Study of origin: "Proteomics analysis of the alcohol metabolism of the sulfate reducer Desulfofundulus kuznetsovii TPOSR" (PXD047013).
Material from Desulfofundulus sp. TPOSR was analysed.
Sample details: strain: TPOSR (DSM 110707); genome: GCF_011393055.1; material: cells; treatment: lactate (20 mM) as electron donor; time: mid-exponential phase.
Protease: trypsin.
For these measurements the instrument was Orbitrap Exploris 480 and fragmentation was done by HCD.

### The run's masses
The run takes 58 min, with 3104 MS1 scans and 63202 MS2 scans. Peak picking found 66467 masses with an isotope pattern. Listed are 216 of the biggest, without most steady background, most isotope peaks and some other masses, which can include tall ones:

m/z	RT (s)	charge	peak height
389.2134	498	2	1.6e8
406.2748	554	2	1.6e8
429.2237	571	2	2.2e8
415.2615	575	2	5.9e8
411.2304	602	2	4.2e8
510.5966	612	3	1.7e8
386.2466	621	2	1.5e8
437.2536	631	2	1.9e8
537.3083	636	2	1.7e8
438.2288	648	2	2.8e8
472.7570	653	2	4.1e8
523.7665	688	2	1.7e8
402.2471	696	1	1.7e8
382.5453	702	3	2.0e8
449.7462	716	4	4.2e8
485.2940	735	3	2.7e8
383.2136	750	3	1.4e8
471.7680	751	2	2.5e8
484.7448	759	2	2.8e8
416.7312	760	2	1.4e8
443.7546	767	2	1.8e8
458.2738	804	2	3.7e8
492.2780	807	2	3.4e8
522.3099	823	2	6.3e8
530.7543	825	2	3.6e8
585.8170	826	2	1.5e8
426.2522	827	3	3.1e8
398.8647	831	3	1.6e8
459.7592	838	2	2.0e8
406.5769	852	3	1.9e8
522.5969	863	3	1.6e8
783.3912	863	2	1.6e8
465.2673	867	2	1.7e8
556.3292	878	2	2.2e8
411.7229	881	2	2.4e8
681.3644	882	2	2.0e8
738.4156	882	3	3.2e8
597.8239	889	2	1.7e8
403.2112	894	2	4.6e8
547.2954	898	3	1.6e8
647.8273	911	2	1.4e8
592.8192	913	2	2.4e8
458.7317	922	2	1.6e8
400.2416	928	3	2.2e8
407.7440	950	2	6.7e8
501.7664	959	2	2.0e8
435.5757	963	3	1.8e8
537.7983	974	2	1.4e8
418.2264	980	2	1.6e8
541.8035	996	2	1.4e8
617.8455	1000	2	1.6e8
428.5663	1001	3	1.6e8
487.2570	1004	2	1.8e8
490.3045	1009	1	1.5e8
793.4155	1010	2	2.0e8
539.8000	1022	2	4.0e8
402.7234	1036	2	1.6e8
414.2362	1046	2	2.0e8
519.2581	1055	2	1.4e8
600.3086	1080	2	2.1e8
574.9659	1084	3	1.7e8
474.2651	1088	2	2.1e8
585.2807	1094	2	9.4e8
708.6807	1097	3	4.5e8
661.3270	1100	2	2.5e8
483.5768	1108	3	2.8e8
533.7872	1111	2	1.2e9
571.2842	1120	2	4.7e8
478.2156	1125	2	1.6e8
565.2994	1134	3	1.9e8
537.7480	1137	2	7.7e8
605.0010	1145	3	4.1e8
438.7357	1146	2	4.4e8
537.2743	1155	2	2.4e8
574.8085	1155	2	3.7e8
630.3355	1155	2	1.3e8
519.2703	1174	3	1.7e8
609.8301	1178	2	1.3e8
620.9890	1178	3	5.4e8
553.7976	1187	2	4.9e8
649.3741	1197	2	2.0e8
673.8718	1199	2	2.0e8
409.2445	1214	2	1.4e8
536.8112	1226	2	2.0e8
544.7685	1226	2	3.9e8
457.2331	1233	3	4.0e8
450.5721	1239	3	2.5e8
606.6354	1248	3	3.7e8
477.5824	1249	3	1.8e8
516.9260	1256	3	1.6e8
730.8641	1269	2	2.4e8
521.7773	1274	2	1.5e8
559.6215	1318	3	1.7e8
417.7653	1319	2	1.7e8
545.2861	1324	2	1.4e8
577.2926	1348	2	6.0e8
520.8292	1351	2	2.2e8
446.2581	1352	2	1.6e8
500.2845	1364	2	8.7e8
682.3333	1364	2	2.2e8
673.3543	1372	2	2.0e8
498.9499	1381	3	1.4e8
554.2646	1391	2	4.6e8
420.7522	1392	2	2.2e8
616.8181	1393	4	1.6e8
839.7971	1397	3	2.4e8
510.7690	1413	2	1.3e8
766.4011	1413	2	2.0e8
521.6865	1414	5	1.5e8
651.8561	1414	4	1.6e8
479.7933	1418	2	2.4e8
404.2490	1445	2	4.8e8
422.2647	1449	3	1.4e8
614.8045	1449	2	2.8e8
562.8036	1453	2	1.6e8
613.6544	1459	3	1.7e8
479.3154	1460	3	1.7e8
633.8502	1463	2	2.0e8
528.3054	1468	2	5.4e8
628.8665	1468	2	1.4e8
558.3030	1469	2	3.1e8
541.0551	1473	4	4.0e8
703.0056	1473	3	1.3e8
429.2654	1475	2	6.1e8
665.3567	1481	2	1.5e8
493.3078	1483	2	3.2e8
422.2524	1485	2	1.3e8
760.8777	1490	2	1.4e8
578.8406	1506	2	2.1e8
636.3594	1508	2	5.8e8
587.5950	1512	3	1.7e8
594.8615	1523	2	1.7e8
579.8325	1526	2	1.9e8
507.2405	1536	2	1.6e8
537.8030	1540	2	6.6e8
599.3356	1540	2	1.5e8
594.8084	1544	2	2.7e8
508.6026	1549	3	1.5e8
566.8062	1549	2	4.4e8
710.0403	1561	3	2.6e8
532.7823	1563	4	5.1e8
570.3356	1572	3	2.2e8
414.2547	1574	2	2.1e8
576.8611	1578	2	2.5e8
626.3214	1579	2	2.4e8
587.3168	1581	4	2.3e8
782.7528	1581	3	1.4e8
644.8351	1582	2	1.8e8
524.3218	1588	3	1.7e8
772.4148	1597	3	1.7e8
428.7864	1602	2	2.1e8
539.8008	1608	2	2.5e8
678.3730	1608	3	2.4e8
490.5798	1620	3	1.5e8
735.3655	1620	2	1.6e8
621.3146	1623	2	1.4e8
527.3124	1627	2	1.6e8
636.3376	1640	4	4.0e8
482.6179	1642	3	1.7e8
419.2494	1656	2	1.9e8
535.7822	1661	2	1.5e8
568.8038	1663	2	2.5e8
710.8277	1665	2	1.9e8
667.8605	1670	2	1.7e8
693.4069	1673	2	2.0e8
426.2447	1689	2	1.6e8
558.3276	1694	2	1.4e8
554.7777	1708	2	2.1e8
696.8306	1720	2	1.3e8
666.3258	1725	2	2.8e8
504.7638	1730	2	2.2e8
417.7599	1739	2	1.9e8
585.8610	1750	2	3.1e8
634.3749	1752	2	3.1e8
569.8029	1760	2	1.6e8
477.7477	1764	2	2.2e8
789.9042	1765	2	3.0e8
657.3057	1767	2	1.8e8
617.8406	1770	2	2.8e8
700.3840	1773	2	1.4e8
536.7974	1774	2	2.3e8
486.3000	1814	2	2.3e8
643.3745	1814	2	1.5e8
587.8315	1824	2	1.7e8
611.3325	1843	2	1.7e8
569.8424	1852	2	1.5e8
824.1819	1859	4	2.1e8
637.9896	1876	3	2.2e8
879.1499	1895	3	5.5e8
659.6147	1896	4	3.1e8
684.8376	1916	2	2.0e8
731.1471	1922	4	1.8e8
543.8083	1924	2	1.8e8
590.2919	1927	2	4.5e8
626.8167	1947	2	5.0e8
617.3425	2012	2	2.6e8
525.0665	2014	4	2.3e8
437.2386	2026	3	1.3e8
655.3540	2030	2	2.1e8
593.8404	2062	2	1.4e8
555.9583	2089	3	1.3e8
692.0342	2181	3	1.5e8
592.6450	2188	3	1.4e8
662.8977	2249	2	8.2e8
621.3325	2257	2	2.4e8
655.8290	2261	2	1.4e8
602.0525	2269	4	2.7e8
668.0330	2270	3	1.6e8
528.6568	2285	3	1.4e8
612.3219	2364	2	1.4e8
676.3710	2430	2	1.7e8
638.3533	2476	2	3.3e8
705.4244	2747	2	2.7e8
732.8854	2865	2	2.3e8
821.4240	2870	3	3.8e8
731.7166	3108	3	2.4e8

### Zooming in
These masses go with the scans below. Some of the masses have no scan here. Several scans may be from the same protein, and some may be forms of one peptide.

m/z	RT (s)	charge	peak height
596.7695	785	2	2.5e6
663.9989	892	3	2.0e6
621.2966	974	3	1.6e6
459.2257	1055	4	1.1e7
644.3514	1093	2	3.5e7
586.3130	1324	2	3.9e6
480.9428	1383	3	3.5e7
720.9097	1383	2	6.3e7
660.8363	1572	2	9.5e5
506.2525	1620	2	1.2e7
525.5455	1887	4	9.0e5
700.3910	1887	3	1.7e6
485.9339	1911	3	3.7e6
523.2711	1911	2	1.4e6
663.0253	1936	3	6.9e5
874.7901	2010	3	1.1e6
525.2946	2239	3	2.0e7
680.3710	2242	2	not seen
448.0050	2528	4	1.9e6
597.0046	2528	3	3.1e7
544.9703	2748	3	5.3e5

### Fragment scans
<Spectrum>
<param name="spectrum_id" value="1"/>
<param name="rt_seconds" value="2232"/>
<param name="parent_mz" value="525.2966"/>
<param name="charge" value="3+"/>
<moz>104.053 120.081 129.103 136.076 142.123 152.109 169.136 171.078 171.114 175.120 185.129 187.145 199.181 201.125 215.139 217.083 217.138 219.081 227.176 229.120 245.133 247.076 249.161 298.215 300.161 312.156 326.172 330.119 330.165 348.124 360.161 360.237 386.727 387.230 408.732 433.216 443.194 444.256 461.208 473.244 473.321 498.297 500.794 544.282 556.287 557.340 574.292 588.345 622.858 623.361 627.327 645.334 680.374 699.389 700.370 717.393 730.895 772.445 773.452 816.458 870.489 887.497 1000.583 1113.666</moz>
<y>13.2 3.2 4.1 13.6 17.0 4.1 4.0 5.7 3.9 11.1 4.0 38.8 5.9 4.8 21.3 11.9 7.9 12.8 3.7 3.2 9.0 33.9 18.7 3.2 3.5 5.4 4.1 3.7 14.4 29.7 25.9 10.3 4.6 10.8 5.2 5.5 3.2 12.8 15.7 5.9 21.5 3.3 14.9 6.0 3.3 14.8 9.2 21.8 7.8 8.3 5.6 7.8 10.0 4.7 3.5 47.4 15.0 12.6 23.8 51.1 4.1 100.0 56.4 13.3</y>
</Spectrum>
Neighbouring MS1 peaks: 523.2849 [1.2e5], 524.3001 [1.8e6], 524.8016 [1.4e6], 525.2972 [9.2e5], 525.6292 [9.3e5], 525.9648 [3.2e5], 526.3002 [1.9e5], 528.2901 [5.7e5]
Best hit: ITDMLLAVEDIGKR [0.99]
From: Glycolate oxidase (SAMN02745219_02946, A0A1M6KQQ4, Desulfofundulus thermosubterraneus)
Assignments: 104.053 is M immonium, 152.109 is y2++, 171.114 is int(AV), 175.120 is y1, 185.129 is int(LA), 187.145 is a2, 199.181 is int(LL-CO), 201.125 is int(VE-CO), 215.139 is b2, 217.083 is int(TD), 217.138 is int(ML-CO), 219.081 is int(DM-CO), 227.176 is int(LL), 229.120 is int(VE), 245.133 is int(ML), 247.076 is int(DM), 298.215 is int(LLA), 312.156 is b3-H2O, 330.165 is b3, 348.124 is int(TDM), 360.161 is int(DML), 360.237 is y3, 408.732 is y7++, 433.216 is a4, 443.194 is b4-H2O, 444.256 is y8++, 461.208 is b4, 473.244 is int(DMLL), 473.321 is y4, 500.794 is y9++, 556.287 is b5-H2O, 557.340 is y10++, 574.292 is b5, 588.345 is y5, 622.858 is y11++, 623.361 is y11++ isotope, 680.374 is y12++, 699.389 is y6-H2O, 717.393 is y6, 730.895 is y13++, 816.458 is y7, 887.497 is y8, 1000.583 is y9, 1113.666 is y10

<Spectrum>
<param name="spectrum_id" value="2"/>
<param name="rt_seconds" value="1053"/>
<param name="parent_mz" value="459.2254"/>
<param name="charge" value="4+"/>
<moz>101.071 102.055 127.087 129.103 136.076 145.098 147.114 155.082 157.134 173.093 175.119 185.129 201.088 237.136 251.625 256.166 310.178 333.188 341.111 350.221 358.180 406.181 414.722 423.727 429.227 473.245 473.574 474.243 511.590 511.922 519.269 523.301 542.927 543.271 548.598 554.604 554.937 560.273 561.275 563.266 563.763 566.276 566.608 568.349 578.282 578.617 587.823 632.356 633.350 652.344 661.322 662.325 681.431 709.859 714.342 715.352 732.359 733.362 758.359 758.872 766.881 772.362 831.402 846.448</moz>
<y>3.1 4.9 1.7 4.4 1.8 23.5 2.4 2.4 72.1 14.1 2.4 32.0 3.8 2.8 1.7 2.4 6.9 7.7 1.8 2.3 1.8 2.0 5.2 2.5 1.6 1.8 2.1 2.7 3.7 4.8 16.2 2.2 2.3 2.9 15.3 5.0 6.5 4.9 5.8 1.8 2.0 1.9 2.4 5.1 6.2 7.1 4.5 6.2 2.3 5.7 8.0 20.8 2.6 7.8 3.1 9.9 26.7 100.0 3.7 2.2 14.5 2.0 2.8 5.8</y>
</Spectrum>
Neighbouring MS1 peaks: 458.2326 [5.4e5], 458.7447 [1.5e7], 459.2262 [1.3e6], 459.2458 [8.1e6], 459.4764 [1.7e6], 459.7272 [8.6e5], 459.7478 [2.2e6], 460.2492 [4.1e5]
Best hit: TAENDEEREKLWSAR [0.99]
From: Glycolate oxidase (SAMN02745219_02946, A0A1M6KQQ4, Desulfofundulus thermosubterraneus)
Assignments: 102.055 is E immonium, 145.098 is a2, 155.082 is b2-H2O, 173.093 is b2, 175.119 is y1, 251.625 is y4-NH3++, 333.188 is y3, 473.574 is y11+++, 511.590 is y12+++, 511.922 is y12+++ isotope, 519.269 is y4, 523.301 is y8++, 554.604 is y13+++, 554.937 is y13+++ isotope, 578.282 is y14+++, 578.617 is y14+++ isotope, 587.823 is y9++, 632.356 is y5, 652.344 is y10++, 709.859 is y11++, 758.359 is y12-NH3++, 766.881 is y12++, 831.402 is y13++
Probable second peptide in the scan: ALATSYYK, charge 2, m/z 458.74; its peaks: 147.114 is y1, 185.129 is b2, 256.166 is b3, 310.178 is y2, 473.245 is y3, 560.273 is y4, 661.322 is y5, 732.359 is y6

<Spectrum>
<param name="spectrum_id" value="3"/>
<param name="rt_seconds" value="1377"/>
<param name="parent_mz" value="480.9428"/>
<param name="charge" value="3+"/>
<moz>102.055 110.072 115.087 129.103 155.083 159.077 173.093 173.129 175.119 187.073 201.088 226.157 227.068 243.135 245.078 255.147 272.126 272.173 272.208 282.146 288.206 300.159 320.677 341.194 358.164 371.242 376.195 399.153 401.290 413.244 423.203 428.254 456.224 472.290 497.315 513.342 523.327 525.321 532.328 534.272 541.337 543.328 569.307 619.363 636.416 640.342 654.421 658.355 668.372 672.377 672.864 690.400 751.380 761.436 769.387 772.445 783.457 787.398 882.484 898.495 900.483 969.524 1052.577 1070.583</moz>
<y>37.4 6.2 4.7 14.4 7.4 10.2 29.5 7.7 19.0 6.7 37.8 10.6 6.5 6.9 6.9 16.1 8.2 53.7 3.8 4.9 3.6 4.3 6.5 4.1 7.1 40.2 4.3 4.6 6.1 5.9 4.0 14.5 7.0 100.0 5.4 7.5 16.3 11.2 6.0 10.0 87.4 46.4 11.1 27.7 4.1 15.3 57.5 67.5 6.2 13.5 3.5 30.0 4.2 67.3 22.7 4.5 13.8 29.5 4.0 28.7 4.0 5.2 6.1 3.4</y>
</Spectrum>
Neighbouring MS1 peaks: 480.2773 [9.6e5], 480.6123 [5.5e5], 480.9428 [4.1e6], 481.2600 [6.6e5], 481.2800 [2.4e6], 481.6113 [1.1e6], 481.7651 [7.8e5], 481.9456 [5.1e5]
Best hit: KPTTILEDATVPR [0.99]
From: Glycolate oxidase (SAMN02745219_02946, A0A1M6KQQ4, Desulfofundulus thermosubterraneus)
Assignments: 102.055 is E immonium, 155.083 is int(AT-H2O), 159.077 is int(DA-CO), 173.093 is int(AT), 175.119 is y1, 187.073 is int(DA), 226.157 is b2, 227.068 is int(ED-H2O), 243.135 is int(LE), 245.078 is int(ED), 255.147 is y2-NH3, 272.173 is y2, 282.146 is int(PTT-H2O), 300.159 is int(PTT), 320.677 is y6-H2O++, 358.164 is int(LED), 371.242 is y3, 413.244 is int(PTTI), 428.254 is b4, 472.290 is y4, 513.342 is a5, 523.327 is b5-H2O, 525.321 is y5-H2O, 541.337 is b5, 543.328 is y5, 636.416 is b6-H2O, 640.342 is y6-H2O, 654.421 is b6, 658.355 is y6, 769.387 is y7-H2O, 783.457 is b7, 787.398 is y7, 898.495 is b8, 900.483 is y8, 969.524 is b9, 1052.577 is b10-H2O, 1070.583 is b10

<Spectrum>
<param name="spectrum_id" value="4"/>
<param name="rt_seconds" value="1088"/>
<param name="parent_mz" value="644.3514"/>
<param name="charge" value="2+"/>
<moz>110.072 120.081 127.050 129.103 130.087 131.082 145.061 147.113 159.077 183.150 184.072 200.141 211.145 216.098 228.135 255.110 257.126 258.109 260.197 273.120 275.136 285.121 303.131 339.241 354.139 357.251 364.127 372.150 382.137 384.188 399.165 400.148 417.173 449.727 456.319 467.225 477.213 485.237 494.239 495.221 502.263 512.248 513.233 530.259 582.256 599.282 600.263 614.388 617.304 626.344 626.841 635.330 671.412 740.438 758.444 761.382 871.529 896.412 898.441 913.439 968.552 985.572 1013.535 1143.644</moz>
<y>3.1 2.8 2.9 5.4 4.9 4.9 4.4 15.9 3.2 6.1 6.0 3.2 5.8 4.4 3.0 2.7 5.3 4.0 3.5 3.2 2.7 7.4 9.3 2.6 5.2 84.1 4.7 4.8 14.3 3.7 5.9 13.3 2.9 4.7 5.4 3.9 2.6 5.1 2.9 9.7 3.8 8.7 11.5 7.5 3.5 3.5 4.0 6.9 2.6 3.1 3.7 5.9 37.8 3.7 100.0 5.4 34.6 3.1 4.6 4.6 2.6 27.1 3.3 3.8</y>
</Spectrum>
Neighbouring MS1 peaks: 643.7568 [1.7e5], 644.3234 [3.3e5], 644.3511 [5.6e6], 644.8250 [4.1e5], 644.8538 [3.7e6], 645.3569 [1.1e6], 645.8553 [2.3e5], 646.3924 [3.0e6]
Best hit: GSGTNLSGGTVPIK [0.99]
From: Glycolate oxidase (SAMN02745219_02946, A0A1M6KQQ4, Desulfofundulus thermosubterraneus)
Assignments: 127.050 is b2-H2O, 129.103 is y1-H2O, 130.087 is y1-NH3, 131.082 is int(GT-CO), 145.061 is b2, 147.113 is y1, 159.077 is int(GT), 183.150 is int(PI-CO), 184.072 is b3-H2O, 200.141 is int(NL-CO), 211.145 is int(PI), 216.098 is int(TN), 228.135 is int(NL), 255.110 is int(GTN-H2O), 260.197 is y2, 273.120 is int(GTN), 275.136 is a4, 285.121 is b4-H2O, 303.131 is b4, 339.241 is y3-H2O, 357.251 is y3, 399.165 is b5-H2O, 400.148 is b5-NH3, 417.173 is b5, 456.319 is y4, 502.263 is a6, 512.248 is b6-H2O, 513.233 is b6-NH3, 530.259 is b6, 599.282 is b7-H2O, 600.263 is b7-NH3, 614.388 is y6, 671.412 is y7, 740.438 is y8-H2O, 758.444 is y8, 871.529 is y9, 913.439 is b11-H2O, 968.552 is y10-NH3, 985.572 is y10, 1143.644 is y12

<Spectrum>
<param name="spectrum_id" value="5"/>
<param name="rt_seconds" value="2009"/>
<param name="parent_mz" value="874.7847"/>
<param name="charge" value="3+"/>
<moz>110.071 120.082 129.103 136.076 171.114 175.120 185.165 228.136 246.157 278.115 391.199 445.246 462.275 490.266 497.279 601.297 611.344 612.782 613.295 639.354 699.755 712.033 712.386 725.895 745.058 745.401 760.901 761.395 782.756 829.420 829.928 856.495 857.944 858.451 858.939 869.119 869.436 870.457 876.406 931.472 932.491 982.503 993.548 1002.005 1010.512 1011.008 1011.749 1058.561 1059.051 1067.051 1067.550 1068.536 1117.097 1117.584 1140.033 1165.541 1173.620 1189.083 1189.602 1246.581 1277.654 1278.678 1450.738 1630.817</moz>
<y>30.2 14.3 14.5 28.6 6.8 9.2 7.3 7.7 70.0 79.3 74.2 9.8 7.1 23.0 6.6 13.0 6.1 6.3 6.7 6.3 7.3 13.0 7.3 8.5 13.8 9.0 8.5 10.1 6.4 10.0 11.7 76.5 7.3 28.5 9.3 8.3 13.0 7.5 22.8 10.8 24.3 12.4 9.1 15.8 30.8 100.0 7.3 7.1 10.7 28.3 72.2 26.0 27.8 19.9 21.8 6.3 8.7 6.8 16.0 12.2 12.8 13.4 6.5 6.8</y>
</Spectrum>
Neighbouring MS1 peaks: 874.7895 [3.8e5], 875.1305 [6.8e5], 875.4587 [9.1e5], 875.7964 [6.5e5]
Best hit: YNLVIGTFGHAGDGNLHPTILADAR [0.90]
From: Glycolate oxidase (SAMN02745219_02946, A0A1M6KQQ4, Desulfofundulus thermosubterraneus)
Assignments: 110.071 is H immonium, 120.082 is F immonium, 136.076 is Y immonium, 171.114 is int(IG), 175.120 is y1, 228.136 is int(NL), 246.157 is y2, 278.115 is b2, 391.199 is b3, 462.275 is a4, 490.266 is b4, 497.279 is y9++, 611.344 is int(PTILAD), 639.354 is y12++, 760.901 is y15++, 829.420 is y16++, 829.928 is y16++ isotope, 856.495 is y8, 857.944 is y17++, 869.119 is parent-NH3+++, 931.472 is y18++, 993.548 is y9, 1002.005 is y20-NH3++, 1010.512 is y20++, 1067.051 is y21++, 1173.620 is b11, 1189.083 is b23++

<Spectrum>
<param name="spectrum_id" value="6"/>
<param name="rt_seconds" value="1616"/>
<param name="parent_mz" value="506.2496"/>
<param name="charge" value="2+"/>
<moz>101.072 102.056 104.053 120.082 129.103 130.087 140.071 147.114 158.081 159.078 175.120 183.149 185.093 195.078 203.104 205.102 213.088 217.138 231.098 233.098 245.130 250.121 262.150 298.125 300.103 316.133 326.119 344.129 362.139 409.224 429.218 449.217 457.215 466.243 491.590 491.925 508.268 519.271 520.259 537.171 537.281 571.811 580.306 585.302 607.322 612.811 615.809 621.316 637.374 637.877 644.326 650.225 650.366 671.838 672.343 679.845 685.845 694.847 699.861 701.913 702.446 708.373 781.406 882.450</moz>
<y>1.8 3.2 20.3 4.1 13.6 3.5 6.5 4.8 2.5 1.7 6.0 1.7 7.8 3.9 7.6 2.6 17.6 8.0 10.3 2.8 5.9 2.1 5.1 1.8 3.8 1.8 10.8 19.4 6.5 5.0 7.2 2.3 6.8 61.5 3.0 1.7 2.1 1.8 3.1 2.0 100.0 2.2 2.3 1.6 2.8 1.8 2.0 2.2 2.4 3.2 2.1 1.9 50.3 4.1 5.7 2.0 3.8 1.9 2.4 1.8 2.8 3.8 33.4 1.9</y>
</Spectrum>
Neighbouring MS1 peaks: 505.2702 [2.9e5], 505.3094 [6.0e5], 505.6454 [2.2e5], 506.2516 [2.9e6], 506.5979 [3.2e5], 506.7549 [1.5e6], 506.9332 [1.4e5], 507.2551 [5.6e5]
Best hit: ETMLAGFSR [0.90]
From: Glycolate oxidase (SAMN02745219_02946, A0A1M6KQQ4, Desulfofundulus thermosubterraneus)
Assignments: 102.056 is a1, 104.053 is M immonium, 120.082 is F immonium, 175.120 is y1, 203.104 is a2, 205.102 is int(TM-CO), 213.088 is b2-H2O, 231.098 is b2, 233.098 is int(TM), 262.150 is y2, 344.129 is b3-H2O, 362.139 is b3, 409.224 is y3, 449.217 is y4-NH3, 457.215 is b4-H2O, 466.243 is y4, 519.271 is y5-H2O, 520.259 is y5-NH3, 537.281 is y5, 650.366 is y6, 781.406 is y7, 882.450 is y8

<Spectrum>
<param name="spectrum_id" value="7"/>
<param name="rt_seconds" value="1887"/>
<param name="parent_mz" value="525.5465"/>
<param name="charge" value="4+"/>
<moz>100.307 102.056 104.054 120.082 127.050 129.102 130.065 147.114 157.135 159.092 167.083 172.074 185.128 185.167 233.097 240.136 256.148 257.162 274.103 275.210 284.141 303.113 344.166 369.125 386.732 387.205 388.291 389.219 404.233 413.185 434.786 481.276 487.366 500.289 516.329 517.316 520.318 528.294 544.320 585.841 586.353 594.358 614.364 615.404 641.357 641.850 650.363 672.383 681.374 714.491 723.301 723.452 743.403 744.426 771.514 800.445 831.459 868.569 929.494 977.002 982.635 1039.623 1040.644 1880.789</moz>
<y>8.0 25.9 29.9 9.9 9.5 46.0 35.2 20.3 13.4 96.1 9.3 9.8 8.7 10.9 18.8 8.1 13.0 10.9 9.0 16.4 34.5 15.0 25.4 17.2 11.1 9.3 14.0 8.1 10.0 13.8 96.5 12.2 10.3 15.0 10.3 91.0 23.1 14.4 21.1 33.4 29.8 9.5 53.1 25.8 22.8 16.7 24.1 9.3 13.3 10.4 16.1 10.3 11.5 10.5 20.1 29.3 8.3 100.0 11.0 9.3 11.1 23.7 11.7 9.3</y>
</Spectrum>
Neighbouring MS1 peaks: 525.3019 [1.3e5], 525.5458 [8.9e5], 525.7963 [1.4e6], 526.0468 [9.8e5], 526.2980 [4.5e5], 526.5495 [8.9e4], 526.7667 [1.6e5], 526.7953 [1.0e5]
Best hit: KQFLPWEMGNPGVQVLKK [0.99]
From: Glycolate oxidase (SAMN02745219_02946, A0A1M6KQQ4, Desulfofundulus thermosubterraneus)
Assignments: 102.056 is E immonium, 104.054 is M immonium, 120.082 is F immonium, 129.102 is y1-H2O, 147.114 is y1, 159.092 is W immonium, 172.074 is int(GN), 240.136 is b2-NH3, 256.148 is int(PW-CO), 257.162 is b2, 275.210 is y2, 284.141 is int(PW), 303.113 is int(MGN), 387.205 is b3-NH3, 388.291 is y3, 389.219 is int(QFL), 404.233 is b3, 413.185 is int(PWE), 434.786 is y8++, 487.366 is y4, 500.289 is b4-NH3, 517.316 is b4, 520.318 is y10++, 528.294 is y14+++, 585.841 is y11++, 614.364 is b5, 641.357 is y12-H2O++, 641.850 is y12-NH3++, 650.363 is y12++, 714.491 is y6, 743.403 is y13++, 771.514 is y7, 800.445 is b6, 868.569 is y8, 929.494 is b7, 1039.623 is y10

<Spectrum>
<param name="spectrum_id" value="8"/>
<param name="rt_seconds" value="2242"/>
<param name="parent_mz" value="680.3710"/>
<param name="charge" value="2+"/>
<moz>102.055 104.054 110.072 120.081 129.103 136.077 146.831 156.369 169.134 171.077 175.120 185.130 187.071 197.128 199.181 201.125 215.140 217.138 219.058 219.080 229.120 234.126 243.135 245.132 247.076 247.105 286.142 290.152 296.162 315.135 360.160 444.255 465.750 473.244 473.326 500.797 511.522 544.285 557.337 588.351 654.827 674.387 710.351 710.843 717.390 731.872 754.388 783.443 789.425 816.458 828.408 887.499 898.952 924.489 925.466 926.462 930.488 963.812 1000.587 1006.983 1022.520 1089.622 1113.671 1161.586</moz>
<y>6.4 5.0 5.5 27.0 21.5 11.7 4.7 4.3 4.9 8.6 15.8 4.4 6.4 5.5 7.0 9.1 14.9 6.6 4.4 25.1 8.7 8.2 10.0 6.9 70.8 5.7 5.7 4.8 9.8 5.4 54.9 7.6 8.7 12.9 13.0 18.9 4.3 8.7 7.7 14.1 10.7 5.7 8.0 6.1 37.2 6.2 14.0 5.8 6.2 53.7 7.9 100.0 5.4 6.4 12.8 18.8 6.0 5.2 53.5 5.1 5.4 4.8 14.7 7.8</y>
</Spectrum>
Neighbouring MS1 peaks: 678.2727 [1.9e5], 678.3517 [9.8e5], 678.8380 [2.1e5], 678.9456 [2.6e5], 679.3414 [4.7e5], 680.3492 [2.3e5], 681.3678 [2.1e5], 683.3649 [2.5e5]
Relative to scan 1, the neutral mass is about 214.14 Da lighter. Shared peaks include that scan's y6, y7, y8, y8++, y9, y9++, y10 and y10++. Moved by the same mass: that scan's b5 to 360.160 (b3 here).
Best hit: DMLLAVEDIGKR [0.99]
From: Glycolate oxidase (SAMN02745219_02946, A0A1M6KQQ4, Desulfofundulus thermosubterraneus)
Assignments: 102.055 is E immonium, 104.054 is M immonium, 175.120 is y1, 185.130 is int(LA), 201.125 is int(VE-CO), 217.138 is int(ML-CO), 219.080 is a2, 229.120 is int(VE), 245.132 is int(ML), 247.076 is b2, 286.142 is int(DIG), 360.160 is b3, 444.255 is y8++, 473.244 is b4, 473.326 is y4, 500.797 is y9++, 544.285 is b5, 557.337 is y10++, 588.351 is y5, 717.390 is y6, 754.388 is b7-H2O, 816.458 is y7, 887.499 is y8, 1000.587 is y9, 1113.671 is y10

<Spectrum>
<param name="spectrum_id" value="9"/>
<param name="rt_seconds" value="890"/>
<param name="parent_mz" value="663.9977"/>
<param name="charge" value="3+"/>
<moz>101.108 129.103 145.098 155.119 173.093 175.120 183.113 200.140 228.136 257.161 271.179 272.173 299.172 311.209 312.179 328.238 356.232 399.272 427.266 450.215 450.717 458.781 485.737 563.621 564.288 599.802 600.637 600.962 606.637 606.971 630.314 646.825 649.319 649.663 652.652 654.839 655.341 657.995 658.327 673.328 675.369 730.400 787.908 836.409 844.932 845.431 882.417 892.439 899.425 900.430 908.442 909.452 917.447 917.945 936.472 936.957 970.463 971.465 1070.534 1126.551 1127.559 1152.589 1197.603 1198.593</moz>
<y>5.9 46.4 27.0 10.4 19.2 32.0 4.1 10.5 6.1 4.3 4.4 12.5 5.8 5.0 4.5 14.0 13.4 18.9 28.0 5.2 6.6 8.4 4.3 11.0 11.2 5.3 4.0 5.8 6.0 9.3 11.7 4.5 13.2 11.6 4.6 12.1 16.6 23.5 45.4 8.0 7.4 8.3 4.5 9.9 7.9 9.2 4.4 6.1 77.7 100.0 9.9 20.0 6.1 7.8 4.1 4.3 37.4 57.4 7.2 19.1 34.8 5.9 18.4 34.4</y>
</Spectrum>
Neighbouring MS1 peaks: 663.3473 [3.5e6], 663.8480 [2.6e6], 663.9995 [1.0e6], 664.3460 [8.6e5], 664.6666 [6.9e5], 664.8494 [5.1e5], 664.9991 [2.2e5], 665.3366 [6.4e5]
Relative to scan 2, this peptide measures about 156.10 Da heavier. Recurring here: scan 2's b2 and y1. Moved by the same mass, divided by the ion's charge: scan 2's y4 to 675.369 (y5 here), y10++ to 730.400 (y11++ here), y11++ to 787.908 (y12++ here), y12++ to 844.932 (y13++ here), y12+++ to 563.621 (y13+++ here).
Best hit: TAENDEEREKLWSARR [0.90]
From: Glycolate oxidase (SAMN02745219_02946, A0A1M6KQQ4, Desulfofundulus thermosubterraneus)
Assignments: 101.108 is K immonium, 145.098 is a2, 173.093 is b2, 175.120 is y1, 458.781 is y7++, 563.621 is y13+++, 606.637 is y14+++, 606.971 is y14+++ isotope, 630.314 is y15+++, 657.995 is parent-H2O+++, 658.327 is parent-NH3+++, 675.369 is y5, 730.400 is y11++, 787.908 is y12++, 836.409 is y13-NH3++, 844.932 is y13++, 845.431 is y13++ isotope, 899.425 is b15-H2O++, 908.442 is b15++, 909.452 is y14++
Probable second peptide in the scan: KAGVAPEMMVHR, charge 2, m/z 663.35; its peaks: 200.140 is b2, 257.161 is b3, 312.179 is y2, 356.232 is b4, 427.266 is b5, 673.328 is y5, 970.463 is y8, 1126.551 is y10

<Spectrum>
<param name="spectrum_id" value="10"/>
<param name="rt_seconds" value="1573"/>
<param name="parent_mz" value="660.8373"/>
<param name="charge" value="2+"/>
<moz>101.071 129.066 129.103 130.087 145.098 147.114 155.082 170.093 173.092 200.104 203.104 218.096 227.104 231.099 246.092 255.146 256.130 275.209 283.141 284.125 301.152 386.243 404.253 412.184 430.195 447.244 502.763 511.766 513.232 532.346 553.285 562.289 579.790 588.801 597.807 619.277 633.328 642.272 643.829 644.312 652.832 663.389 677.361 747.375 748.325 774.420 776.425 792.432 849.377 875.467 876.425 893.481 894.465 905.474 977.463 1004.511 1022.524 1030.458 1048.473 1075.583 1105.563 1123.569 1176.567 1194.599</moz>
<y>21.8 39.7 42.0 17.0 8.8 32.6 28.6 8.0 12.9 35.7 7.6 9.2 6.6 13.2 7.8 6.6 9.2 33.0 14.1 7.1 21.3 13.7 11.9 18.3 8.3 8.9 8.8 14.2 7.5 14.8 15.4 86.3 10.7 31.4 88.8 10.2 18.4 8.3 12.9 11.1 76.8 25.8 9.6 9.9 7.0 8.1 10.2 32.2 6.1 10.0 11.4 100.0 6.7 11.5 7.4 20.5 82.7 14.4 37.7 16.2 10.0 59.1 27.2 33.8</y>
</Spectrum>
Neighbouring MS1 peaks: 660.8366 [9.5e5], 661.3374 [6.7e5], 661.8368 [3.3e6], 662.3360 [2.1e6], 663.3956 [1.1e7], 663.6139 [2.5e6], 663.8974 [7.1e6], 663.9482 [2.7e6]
Best hit: NMGLEVNTSSLR [0.90]
From: Histidinol-phosphatase (SAMN02745219_00960, A0A1M6DLH7, Desulfofundulus thermosubterraneus)
Assignments: 218.096 is a2, 246.092 is b2, 644.312 is b6, 677.361 is y6, 776.425 is y7, 905.474 is y8, 1075.583 is y10

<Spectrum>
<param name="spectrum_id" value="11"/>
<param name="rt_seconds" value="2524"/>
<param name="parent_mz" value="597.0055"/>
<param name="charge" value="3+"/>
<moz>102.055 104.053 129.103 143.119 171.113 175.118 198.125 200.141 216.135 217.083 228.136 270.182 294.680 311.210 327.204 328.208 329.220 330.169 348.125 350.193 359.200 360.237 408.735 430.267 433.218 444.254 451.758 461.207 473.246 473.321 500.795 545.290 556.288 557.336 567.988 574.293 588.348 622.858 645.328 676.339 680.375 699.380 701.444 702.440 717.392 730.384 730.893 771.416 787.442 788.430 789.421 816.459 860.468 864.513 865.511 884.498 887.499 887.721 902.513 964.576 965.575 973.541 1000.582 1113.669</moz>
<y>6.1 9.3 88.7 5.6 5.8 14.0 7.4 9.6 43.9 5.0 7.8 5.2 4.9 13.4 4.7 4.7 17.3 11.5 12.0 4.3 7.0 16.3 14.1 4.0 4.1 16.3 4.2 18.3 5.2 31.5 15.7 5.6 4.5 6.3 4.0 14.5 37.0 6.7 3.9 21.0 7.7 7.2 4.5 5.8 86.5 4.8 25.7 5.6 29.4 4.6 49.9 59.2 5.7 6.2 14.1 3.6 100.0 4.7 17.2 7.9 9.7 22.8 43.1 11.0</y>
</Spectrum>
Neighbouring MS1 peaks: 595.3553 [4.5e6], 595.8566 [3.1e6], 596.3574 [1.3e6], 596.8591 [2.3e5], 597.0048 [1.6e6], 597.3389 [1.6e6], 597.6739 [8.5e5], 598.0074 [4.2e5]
Relative to scan 1, the neutral mass is about 215.13 Da heavier. The peaks in common include that scan's y8++, y9, y9++, y10, y10++, y11++, y12++ and y13++. Moved by the same mass: that scan's b2 to 430.267 (b4 here), b3 to 545.290 (b5 here), b4 to 676.339 (b6 here), b5 to 789.421 (b7 here).
Best hit: SKITDMLLAVEDIGKR [0.99]
From: Glycolate oxidase (SAMN02745219_02946, A0A1M6KQQ4, Desulfofundulus thermosubterraneus)
Assignments: 102.055 is E immonium, 104.053 is M immonium, 143.119 is int(AV-CO), 171.113 is int(AV), 175.118 is y1, 198.125 is b2-H2O, 216.135 is b2, 217.083 is int(TD), 294.680 is y5++, 311.210 is b3-H2O, 329.220 is b3, 330.169 is int(ITD), 348.125 is int(TDM), 350.193 is y6-H2O++, 359.200 is y6++, 360.237 is y3, 408.735 is y7++, 430.267 is b4, 444.254 is y8++, 451.758 is b8++, 461.207 is int(ITDM), 473.246 is int(DMLL), 473.321 is y4, 500.795 is y9++, 545.290 is b5, 557.336 is y10++, 588.348 is y5, 622.858 is y11++, 676.339 is b6, 680.375 is y12++, 699.380 is y6-H2O, 717.392 is y6, 730.893 is y13++, 771.416 is b7-H2O, 787.442 is y14++, 789.421 is b7, 816.459 is y7, 884.498 is b8-H2O, 887.499 is y8, 902.513 is b8, 973.541 is b9, 1000.582 is y9, 1113.669 is y10

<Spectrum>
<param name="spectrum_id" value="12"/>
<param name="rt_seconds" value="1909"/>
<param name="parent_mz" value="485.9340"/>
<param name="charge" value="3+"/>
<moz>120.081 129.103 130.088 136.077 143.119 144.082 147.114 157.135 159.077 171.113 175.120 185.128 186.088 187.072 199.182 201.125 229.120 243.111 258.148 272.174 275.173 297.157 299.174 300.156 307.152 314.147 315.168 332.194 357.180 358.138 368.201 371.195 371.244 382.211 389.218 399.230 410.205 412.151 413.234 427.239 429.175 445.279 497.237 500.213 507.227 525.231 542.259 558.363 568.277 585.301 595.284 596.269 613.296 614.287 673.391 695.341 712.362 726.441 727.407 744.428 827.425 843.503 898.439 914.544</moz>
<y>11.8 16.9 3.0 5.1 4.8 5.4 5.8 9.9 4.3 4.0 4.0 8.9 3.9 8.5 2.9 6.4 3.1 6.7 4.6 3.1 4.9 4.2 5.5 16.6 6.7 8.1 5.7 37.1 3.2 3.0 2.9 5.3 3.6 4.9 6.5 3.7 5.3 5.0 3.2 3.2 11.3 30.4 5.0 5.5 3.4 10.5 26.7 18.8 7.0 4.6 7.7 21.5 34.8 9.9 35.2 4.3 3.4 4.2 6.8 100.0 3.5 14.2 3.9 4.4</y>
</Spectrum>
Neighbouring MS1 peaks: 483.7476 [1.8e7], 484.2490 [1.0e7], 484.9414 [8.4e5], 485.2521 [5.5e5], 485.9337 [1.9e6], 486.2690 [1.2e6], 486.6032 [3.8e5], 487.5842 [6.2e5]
Best hit: LADAGNAVADIIGQK [0.99]
From: Glycolate oxidase (SAMN02745219_02946, A0A1M6KQQ4, Desulfofundulus thermosubterraneus)
Assignments: 129.103 is y1-H2O, 130.088 is y1-NH3, 143.119 is int(AV-CO), 147.114 is y1, 157.135 is a2, 159.077 is int(AD-CO), 171.113 is int(AV), 185.128 is b2, 186.088 is int(NA), 187.072 is int(AD), 201.125 is int(DI-CO), 229.120 is int(DI), 243.111 is int(AGN), 258.148 is y2-NH3, 275.173 is y2, 299.174 is int(IGQ), 300.156 is b3, 314.147 is int(AGNA), 315.168 is y3-NH3, 332.194 is y3, 357.180 is int(AVAD), 358.138 is int(DAGN), 371.195 is b4, 410.205 is b5-H2O, 445.279 is y4, 525.231 is b6-NH3, 542.259 is b6, 558.363 is y5, 585.301 is a7, 595.284 is b7-H2O, 596.269 is b7-NH3, 613.296 is b7, 673.391 is y6, 695.341 is b8-NH3, 712.362 is b8, 727.407 is y7-NH3, 744.428 is y7, 843.503 is y8, 898.439 is b10

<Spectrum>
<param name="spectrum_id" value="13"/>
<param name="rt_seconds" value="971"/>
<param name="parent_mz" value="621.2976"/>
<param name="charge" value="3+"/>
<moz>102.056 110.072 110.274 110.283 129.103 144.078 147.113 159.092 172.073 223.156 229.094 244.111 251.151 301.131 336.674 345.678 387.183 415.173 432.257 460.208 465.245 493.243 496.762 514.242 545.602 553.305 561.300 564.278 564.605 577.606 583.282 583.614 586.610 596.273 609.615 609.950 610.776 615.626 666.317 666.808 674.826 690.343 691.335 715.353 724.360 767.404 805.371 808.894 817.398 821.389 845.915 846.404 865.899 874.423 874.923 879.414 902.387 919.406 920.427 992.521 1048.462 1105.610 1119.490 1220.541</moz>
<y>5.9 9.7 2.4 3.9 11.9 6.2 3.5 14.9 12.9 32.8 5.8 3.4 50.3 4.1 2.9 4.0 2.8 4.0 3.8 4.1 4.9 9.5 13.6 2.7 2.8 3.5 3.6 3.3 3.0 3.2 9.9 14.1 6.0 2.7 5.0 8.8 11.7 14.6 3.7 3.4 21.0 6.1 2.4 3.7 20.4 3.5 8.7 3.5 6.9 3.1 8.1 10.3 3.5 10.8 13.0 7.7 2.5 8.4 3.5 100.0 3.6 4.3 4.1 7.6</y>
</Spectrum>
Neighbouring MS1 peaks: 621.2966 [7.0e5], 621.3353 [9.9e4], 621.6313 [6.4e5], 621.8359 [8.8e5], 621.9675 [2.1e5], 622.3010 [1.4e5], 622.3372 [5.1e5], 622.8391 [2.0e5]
Best hit: NGGWVKTAENDEEREK [0.99]
From: Glycolate oxidase (SAMN02745219_02946, A0A1M6KQQ4, Desulfofundulus thermosubterraneus)
Assignments: 102.056 is E immonium, 129.103 is y1-H2O, 144.078 is a2, 147.113 is y1, 159.092 is W immonium, 172.073 is b2, 229.094 is b3, 301.131 is int(GGW), 336.674 is y5-H2O++, 345.678 is y5++, 415.173 is b4, 432.257 is y3, 460.208 is y7++, 514.242 is b5, 561.300 is y4, 564.278 is y14+++, 583.282 is y15+++, 583.614 is y15+++ isotope, 610.776 is y10++, 615.626 is parent-NH3+++, 666.317 is y11-NH3++, 674.826 is y11++, 690.343 is y5, 715.353 is y12-H2O++, 724.360 is y12++, 805.371 is y6, 808.894 is y13-NH3++, 817.398 is y13++, 845.915 is y14++, 865.899 is y15-NH3++, 874.423 is y15++, 874.923 is y15++ isotope, 902.387 is y7-NH3, 919.406 is y7, 1048.462 is y8, 1119.490 is y9, 1220.541 is y10

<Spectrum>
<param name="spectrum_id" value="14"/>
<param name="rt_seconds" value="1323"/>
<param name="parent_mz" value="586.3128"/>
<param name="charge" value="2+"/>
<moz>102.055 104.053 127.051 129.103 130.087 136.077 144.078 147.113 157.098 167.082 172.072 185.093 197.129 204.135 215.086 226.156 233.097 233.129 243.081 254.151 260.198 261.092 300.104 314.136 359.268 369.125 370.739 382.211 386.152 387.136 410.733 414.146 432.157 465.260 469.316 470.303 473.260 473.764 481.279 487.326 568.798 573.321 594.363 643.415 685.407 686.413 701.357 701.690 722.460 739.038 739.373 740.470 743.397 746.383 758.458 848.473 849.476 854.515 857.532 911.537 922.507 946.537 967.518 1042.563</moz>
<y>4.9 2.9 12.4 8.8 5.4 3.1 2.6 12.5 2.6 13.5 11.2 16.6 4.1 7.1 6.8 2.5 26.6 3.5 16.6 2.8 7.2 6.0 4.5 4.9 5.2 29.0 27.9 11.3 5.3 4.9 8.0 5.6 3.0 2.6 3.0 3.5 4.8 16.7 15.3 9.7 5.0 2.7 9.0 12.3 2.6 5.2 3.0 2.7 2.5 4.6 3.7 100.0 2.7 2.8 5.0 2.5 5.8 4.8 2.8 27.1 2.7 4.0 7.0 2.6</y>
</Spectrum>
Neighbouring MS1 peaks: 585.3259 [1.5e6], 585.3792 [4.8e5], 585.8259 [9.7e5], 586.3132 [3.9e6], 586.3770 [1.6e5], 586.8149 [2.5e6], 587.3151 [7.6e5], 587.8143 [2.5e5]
Best hit: EMGNPGVQVLK [0.99]
From: Glycolate oxidase (SAMN02745219_02946, A0A1M6KQQ4, Desulfofundulus thermosubterraneus)
Assignments: 102.055 is a1, 104.053 is M immonium, 129.103 is y1-H2O, 130.087 is y1-NH3, 144.078 is int(GN-CO), 147.113 is y1, 157.098 is int(GV), 172.072 is int(GN), 233.097 is a2, 243.081 is b2-H2O, 254.151 is int(PGV), 260.198 is y2, 261.092 is b2, 300.104 is b3-H2O, 359.268 is y3, 370.739 is y7++, 382.211 is int(PGVQ), 414.146 is b4-H2O, 432.157 is b4, 469.316 is y4-H2O, 470.303 is y4-NH3, 481.279 is int(PGVQV), 487.326 is y4, 594.363 is int(PGVQVL), 643.415 is y6, 740.470 is y7, 854.515 is y8, 911.537 is y9

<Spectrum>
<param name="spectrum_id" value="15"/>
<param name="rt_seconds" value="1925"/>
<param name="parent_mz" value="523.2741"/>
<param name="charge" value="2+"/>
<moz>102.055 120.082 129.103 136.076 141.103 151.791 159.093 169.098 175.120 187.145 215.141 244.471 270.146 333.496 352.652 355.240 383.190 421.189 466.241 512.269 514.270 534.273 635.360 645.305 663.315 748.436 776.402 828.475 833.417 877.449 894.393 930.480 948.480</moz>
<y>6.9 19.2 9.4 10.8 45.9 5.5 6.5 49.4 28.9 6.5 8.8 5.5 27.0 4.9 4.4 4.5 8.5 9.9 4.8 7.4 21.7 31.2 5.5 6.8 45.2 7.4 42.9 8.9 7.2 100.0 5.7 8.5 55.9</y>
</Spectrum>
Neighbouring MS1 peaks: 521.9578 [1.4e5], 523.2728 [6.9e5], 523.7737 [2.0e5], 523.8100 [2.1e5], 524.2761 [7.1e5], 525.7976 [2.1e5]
Best hit: PATLEIMDR [0.99]
From: Glycolate oxidase (SAMN02745219_02946, A0A1M6KQQ4, Desulfofundulus thermosubterraneus)
Assignments: 102.055 is E immonium, 141.103 is a2, 169.098 is b2, 175.120 is y1, 187.145 is int(TL-CO), 215.141 is int(TL), 270.146 is b3, 421.189 is y3, 512.269 is b5, 514.270 is parent-H2O++, 534.273 is y4, 645.305 is y5-H2O, 663.315 is y5, 776.402 is y6, 877.449 is y7, 930.480 is y8-H2O, 948.480 is y8

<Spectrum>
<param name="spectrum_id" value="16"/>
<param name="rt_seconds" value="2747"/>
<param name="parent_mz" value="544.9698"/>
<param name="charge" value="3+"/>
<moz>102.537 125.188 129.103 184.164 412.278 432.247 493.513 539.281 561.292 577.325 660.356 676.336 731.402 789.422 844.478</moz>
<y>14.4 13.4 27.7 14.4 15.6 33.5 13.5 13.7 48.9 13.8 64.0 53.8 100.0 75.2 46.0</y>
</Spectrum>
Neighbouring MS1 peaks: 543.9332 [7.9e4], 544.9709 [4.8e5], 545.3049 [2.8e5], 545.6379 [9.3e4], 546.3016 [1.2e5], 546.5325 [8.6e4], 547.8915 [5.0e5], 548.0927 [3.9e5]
Against scan 11, this peptide measures about 156.11 Da lighter. Recurring here: that scan's b6 and b7. Moved by the same mass: scan 11's y5 to 432.247 (y4 here), y6 to 561.292 (y5 here), y7 to 660.356 (y6 here), y8 to 731.402 (y7 here), y9 to 844.478 (y8 here).
Best hit: SKITDMLLAVEDIGK [0.90]
From: Glycolate oxidase (SAMN02745219_02946, A0A1M6KQQ4, Desulfofundulus thermosubterraneus)
Assignments: 129.103 is y1-H2O, 432.247 is y4, 561.292 is y5, 660.356 is y6, 676.336 is b6, 731.402 is y7, 789.422 is b7, 844.478 is y8

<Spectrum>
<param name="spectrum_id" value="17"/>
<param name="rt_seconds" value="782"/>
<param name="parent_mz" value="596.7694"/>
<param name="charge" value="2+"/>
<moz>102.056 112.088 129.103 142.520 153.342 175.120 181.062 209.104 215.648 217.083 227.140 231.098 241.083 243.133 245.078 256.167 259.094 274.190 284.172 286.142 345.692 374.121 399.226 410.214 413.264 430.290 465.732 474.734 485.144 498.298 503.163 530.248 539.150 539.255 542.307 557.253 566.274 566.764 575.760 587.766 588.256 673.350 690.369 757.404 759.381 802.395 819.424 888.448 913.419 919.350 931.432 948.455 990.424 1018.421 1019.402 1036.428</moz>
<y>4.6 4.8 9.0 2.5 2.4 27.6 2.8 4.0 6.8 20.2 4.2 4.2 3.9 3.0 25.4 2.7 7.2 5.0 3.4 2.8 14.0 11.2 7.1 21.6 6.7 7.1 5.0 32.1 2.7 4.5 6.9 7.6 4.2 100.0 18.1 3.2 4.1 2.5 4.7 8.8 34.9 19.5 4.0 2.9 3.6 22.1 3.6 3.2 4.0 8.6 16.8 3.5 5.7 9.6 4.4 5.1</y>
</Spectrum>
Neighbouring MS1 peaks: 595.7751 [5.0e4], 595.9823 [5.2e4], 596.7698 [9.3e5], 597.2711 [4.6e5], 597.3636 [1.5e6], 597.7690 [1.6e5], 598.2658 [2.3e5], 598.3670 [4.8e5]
Best hit: DEEEMERVR [0.99]
From: Glycolate oxidase (SAMN02745219_02946, A0A1M6KQQ4, Desulfofundulus thermosubterraneus)
Assignments: 102.056 is E immonium, 112.088 is R-NH3 immonium, 175.120 is y1, 217.083 is a2, 231.098 is int(EE-CO), 241.083 is int(EE-H2O), 245.078 is b2, 259.094 is int(EE), 274.190 is y2, 345.692 is y5++, 374.121 is b3, 410.214 is y6++, 413.264 is y3-NH3, 430.290 is y3, 465.732 is y7-H2O++, 474.734 is y7++, 503.163 is b4, 530.248 is y8-H2O++, 539.255 is y8++, 542.307 is y4-NH3, 587.766 is parent-H2O++, 588.256 is parent-NH3++, 673.350 is y5-NH3, 690.369 is y5, 802.395 is y6-NH3, 819.424 is y6, 919.350 is b7, 931.432 is y7-NH3, 948.455 is y7, 990.424 is a8, 1018.421 is b8

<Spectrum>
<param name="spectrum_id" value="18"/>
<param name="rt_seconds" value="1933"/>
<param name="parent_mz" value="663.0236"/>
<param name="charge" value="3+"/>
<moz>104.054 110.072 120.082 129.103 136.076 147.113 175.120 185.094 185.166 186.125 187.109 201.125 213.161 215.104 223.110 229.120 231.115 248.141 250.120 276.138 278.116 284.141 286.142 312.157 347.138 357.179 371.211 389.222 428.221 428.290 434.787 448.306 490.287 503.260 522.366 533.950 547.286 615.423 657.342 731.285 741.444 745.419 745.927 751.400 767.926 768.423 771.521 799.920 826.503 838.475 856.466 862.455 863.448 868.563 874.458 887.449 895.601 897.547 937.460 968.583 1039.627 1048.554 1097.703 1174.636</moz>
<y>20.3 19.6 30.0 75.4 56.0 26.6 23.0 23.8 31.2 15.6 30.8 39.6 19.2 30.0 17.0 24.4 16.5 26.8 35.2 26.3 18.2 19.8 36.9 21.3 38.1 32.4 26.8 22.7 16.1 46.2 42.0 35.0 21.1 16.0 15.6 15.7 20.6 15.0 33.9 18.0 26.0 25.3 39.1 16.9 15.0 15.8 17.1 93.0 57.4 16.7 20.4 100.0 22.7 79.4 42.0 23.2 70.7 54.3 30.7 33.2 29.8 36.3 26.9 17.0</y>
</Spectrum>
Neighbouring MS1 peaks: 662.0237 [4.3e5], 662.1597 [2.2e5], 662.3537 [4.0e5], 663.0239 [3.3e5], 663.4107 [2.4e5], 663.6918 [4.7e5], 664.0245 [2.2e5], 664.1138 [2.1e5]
Against scan 7, this peptide measures about 112.11 Da lighter. Shared peaks include scan 7's y1, y7, y8, y8++ and y10.
Best hit: QFLPWEM(ox)GNPGVQVLKK [0.99]
From: Glycolate oxidase (SAMN02745219_02946, A0A1M6KQQ4, Desulfofundulus thermosubterraneus)
Assignments: 104.054 is M immonium, 120.082 is F immonium, 129.103 is y1-H2O, 147.113 is y1, 248.141 is a2, 276.138 is b2, 371.211 is b3-H2O, 389.222 is b3, 434.787 is y8++, 615.423 is y5, 657.342 is parent-NH3+++, 731.285 is int(PWEM(ox)GN), 751.400 is y13++, 767.926 is y14-CH4SO++, 768.423 is y14-CH4SO++ isotope, 771.521 is y7, 799.920 is y14++, 856.466 is y15++, 868.563 is y8, 1039.627 is y10

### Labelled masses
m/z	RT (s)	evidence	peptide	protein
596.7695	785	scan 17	DEEEMERVR	Glycolate oxidase (A0A1M6KQQ4)
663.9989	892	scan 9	TAENDEEREKLWSARR	Glycolate oxidase (A0A1M6KQQ4)
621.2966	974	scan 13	NGGWVKTAENDEEREK	Glycolate oxidase (A0A1M6KQQ4)
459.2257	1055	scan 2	TAENDEEREKLWSAR	Glycolate oxidase (A0A1M6KQQ4)
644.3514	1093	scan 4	GSGTNLSGGTVPIK	Glycolate oxidase (A0A1M6KQQ4)
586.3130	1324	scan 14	EMGNPGVQVLK	Glycolate oxidase (A0A1M6KQQ4)
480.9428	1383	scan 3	KPTTILEDATVPR	Glycolate oxidase (A0A1M6KQQ4)
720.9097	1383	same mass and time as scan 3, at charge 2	KPTTILEDATVPR	Glycolate oxidase (A0A1M6KQQ4)
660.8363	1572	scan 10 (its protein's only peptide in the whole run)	NMGLEVNTSSLR	Histidinol-phosphatase (A0A1M6DLH7) (rests on one peptide)
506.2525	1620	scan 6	ETMLAGFSR	Glycolate oxidase (A0A1M6KQQ4)
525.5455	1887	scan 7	KQFLPWEMGNPGVQVLKK	Glycolate oxidase (A0A1M6KQQ4)
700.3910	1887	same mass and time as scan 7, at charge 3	KQFLPWEMGNPGVQVLKK	Glycolate oxidase (A0A1M6KQQ4)
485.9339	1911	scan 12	LADAGNAVADIIGQK	Glycolate oxidase (A0A1M6KQQ4)
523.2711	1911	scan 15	PATLEIMDR	Glycolate oxidase (A0A1M6KQQ4)
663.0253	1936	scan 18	QFLPWEM(ox)GNPGVQVLKK	Glycolate oxidase (A0A1M6KQQ4)
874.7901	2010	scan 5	YNLVIGTFGHAGDGNLHPTILADAR	Glycolate oxidase (A0A1M6KQQ4)
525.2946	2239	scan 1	ITDMLLAVEDIGKR	Glycolate oxidase (A0A1M6KQQ4)
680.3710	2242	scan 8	DMLLAVEDIGKR	Glycolate oxidase (A0A1M6KQQ4)
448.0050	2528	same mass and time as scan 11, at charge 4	SKITDMLLAVEDIGKR	Glycolate oxidase (A0A1M6KQQ4)
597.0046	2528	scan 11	SKITDMLLAVEDIGKR	Glycolate oxidase (A0A1M6KQQ4)
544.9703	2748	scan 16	SKITDMLLAVEDIGK	Glycolate oxidase (A0A1M6KQQ4)

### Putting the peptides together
- Scans 1, 2, 3, 4, 5, 6, 7, 8, 9, 11, 12, 13, 14, 15, 16, 17 and 18: 17 peptides of Glycolate oxidase (SAMN02745219_02946, A0A1M6KQQ4, Desulfofundulus thermosubterraneus). These scans cover residues 72-85, 222-245, 248-256, 303-324, 334-396 and 424-441 of its 461 residues.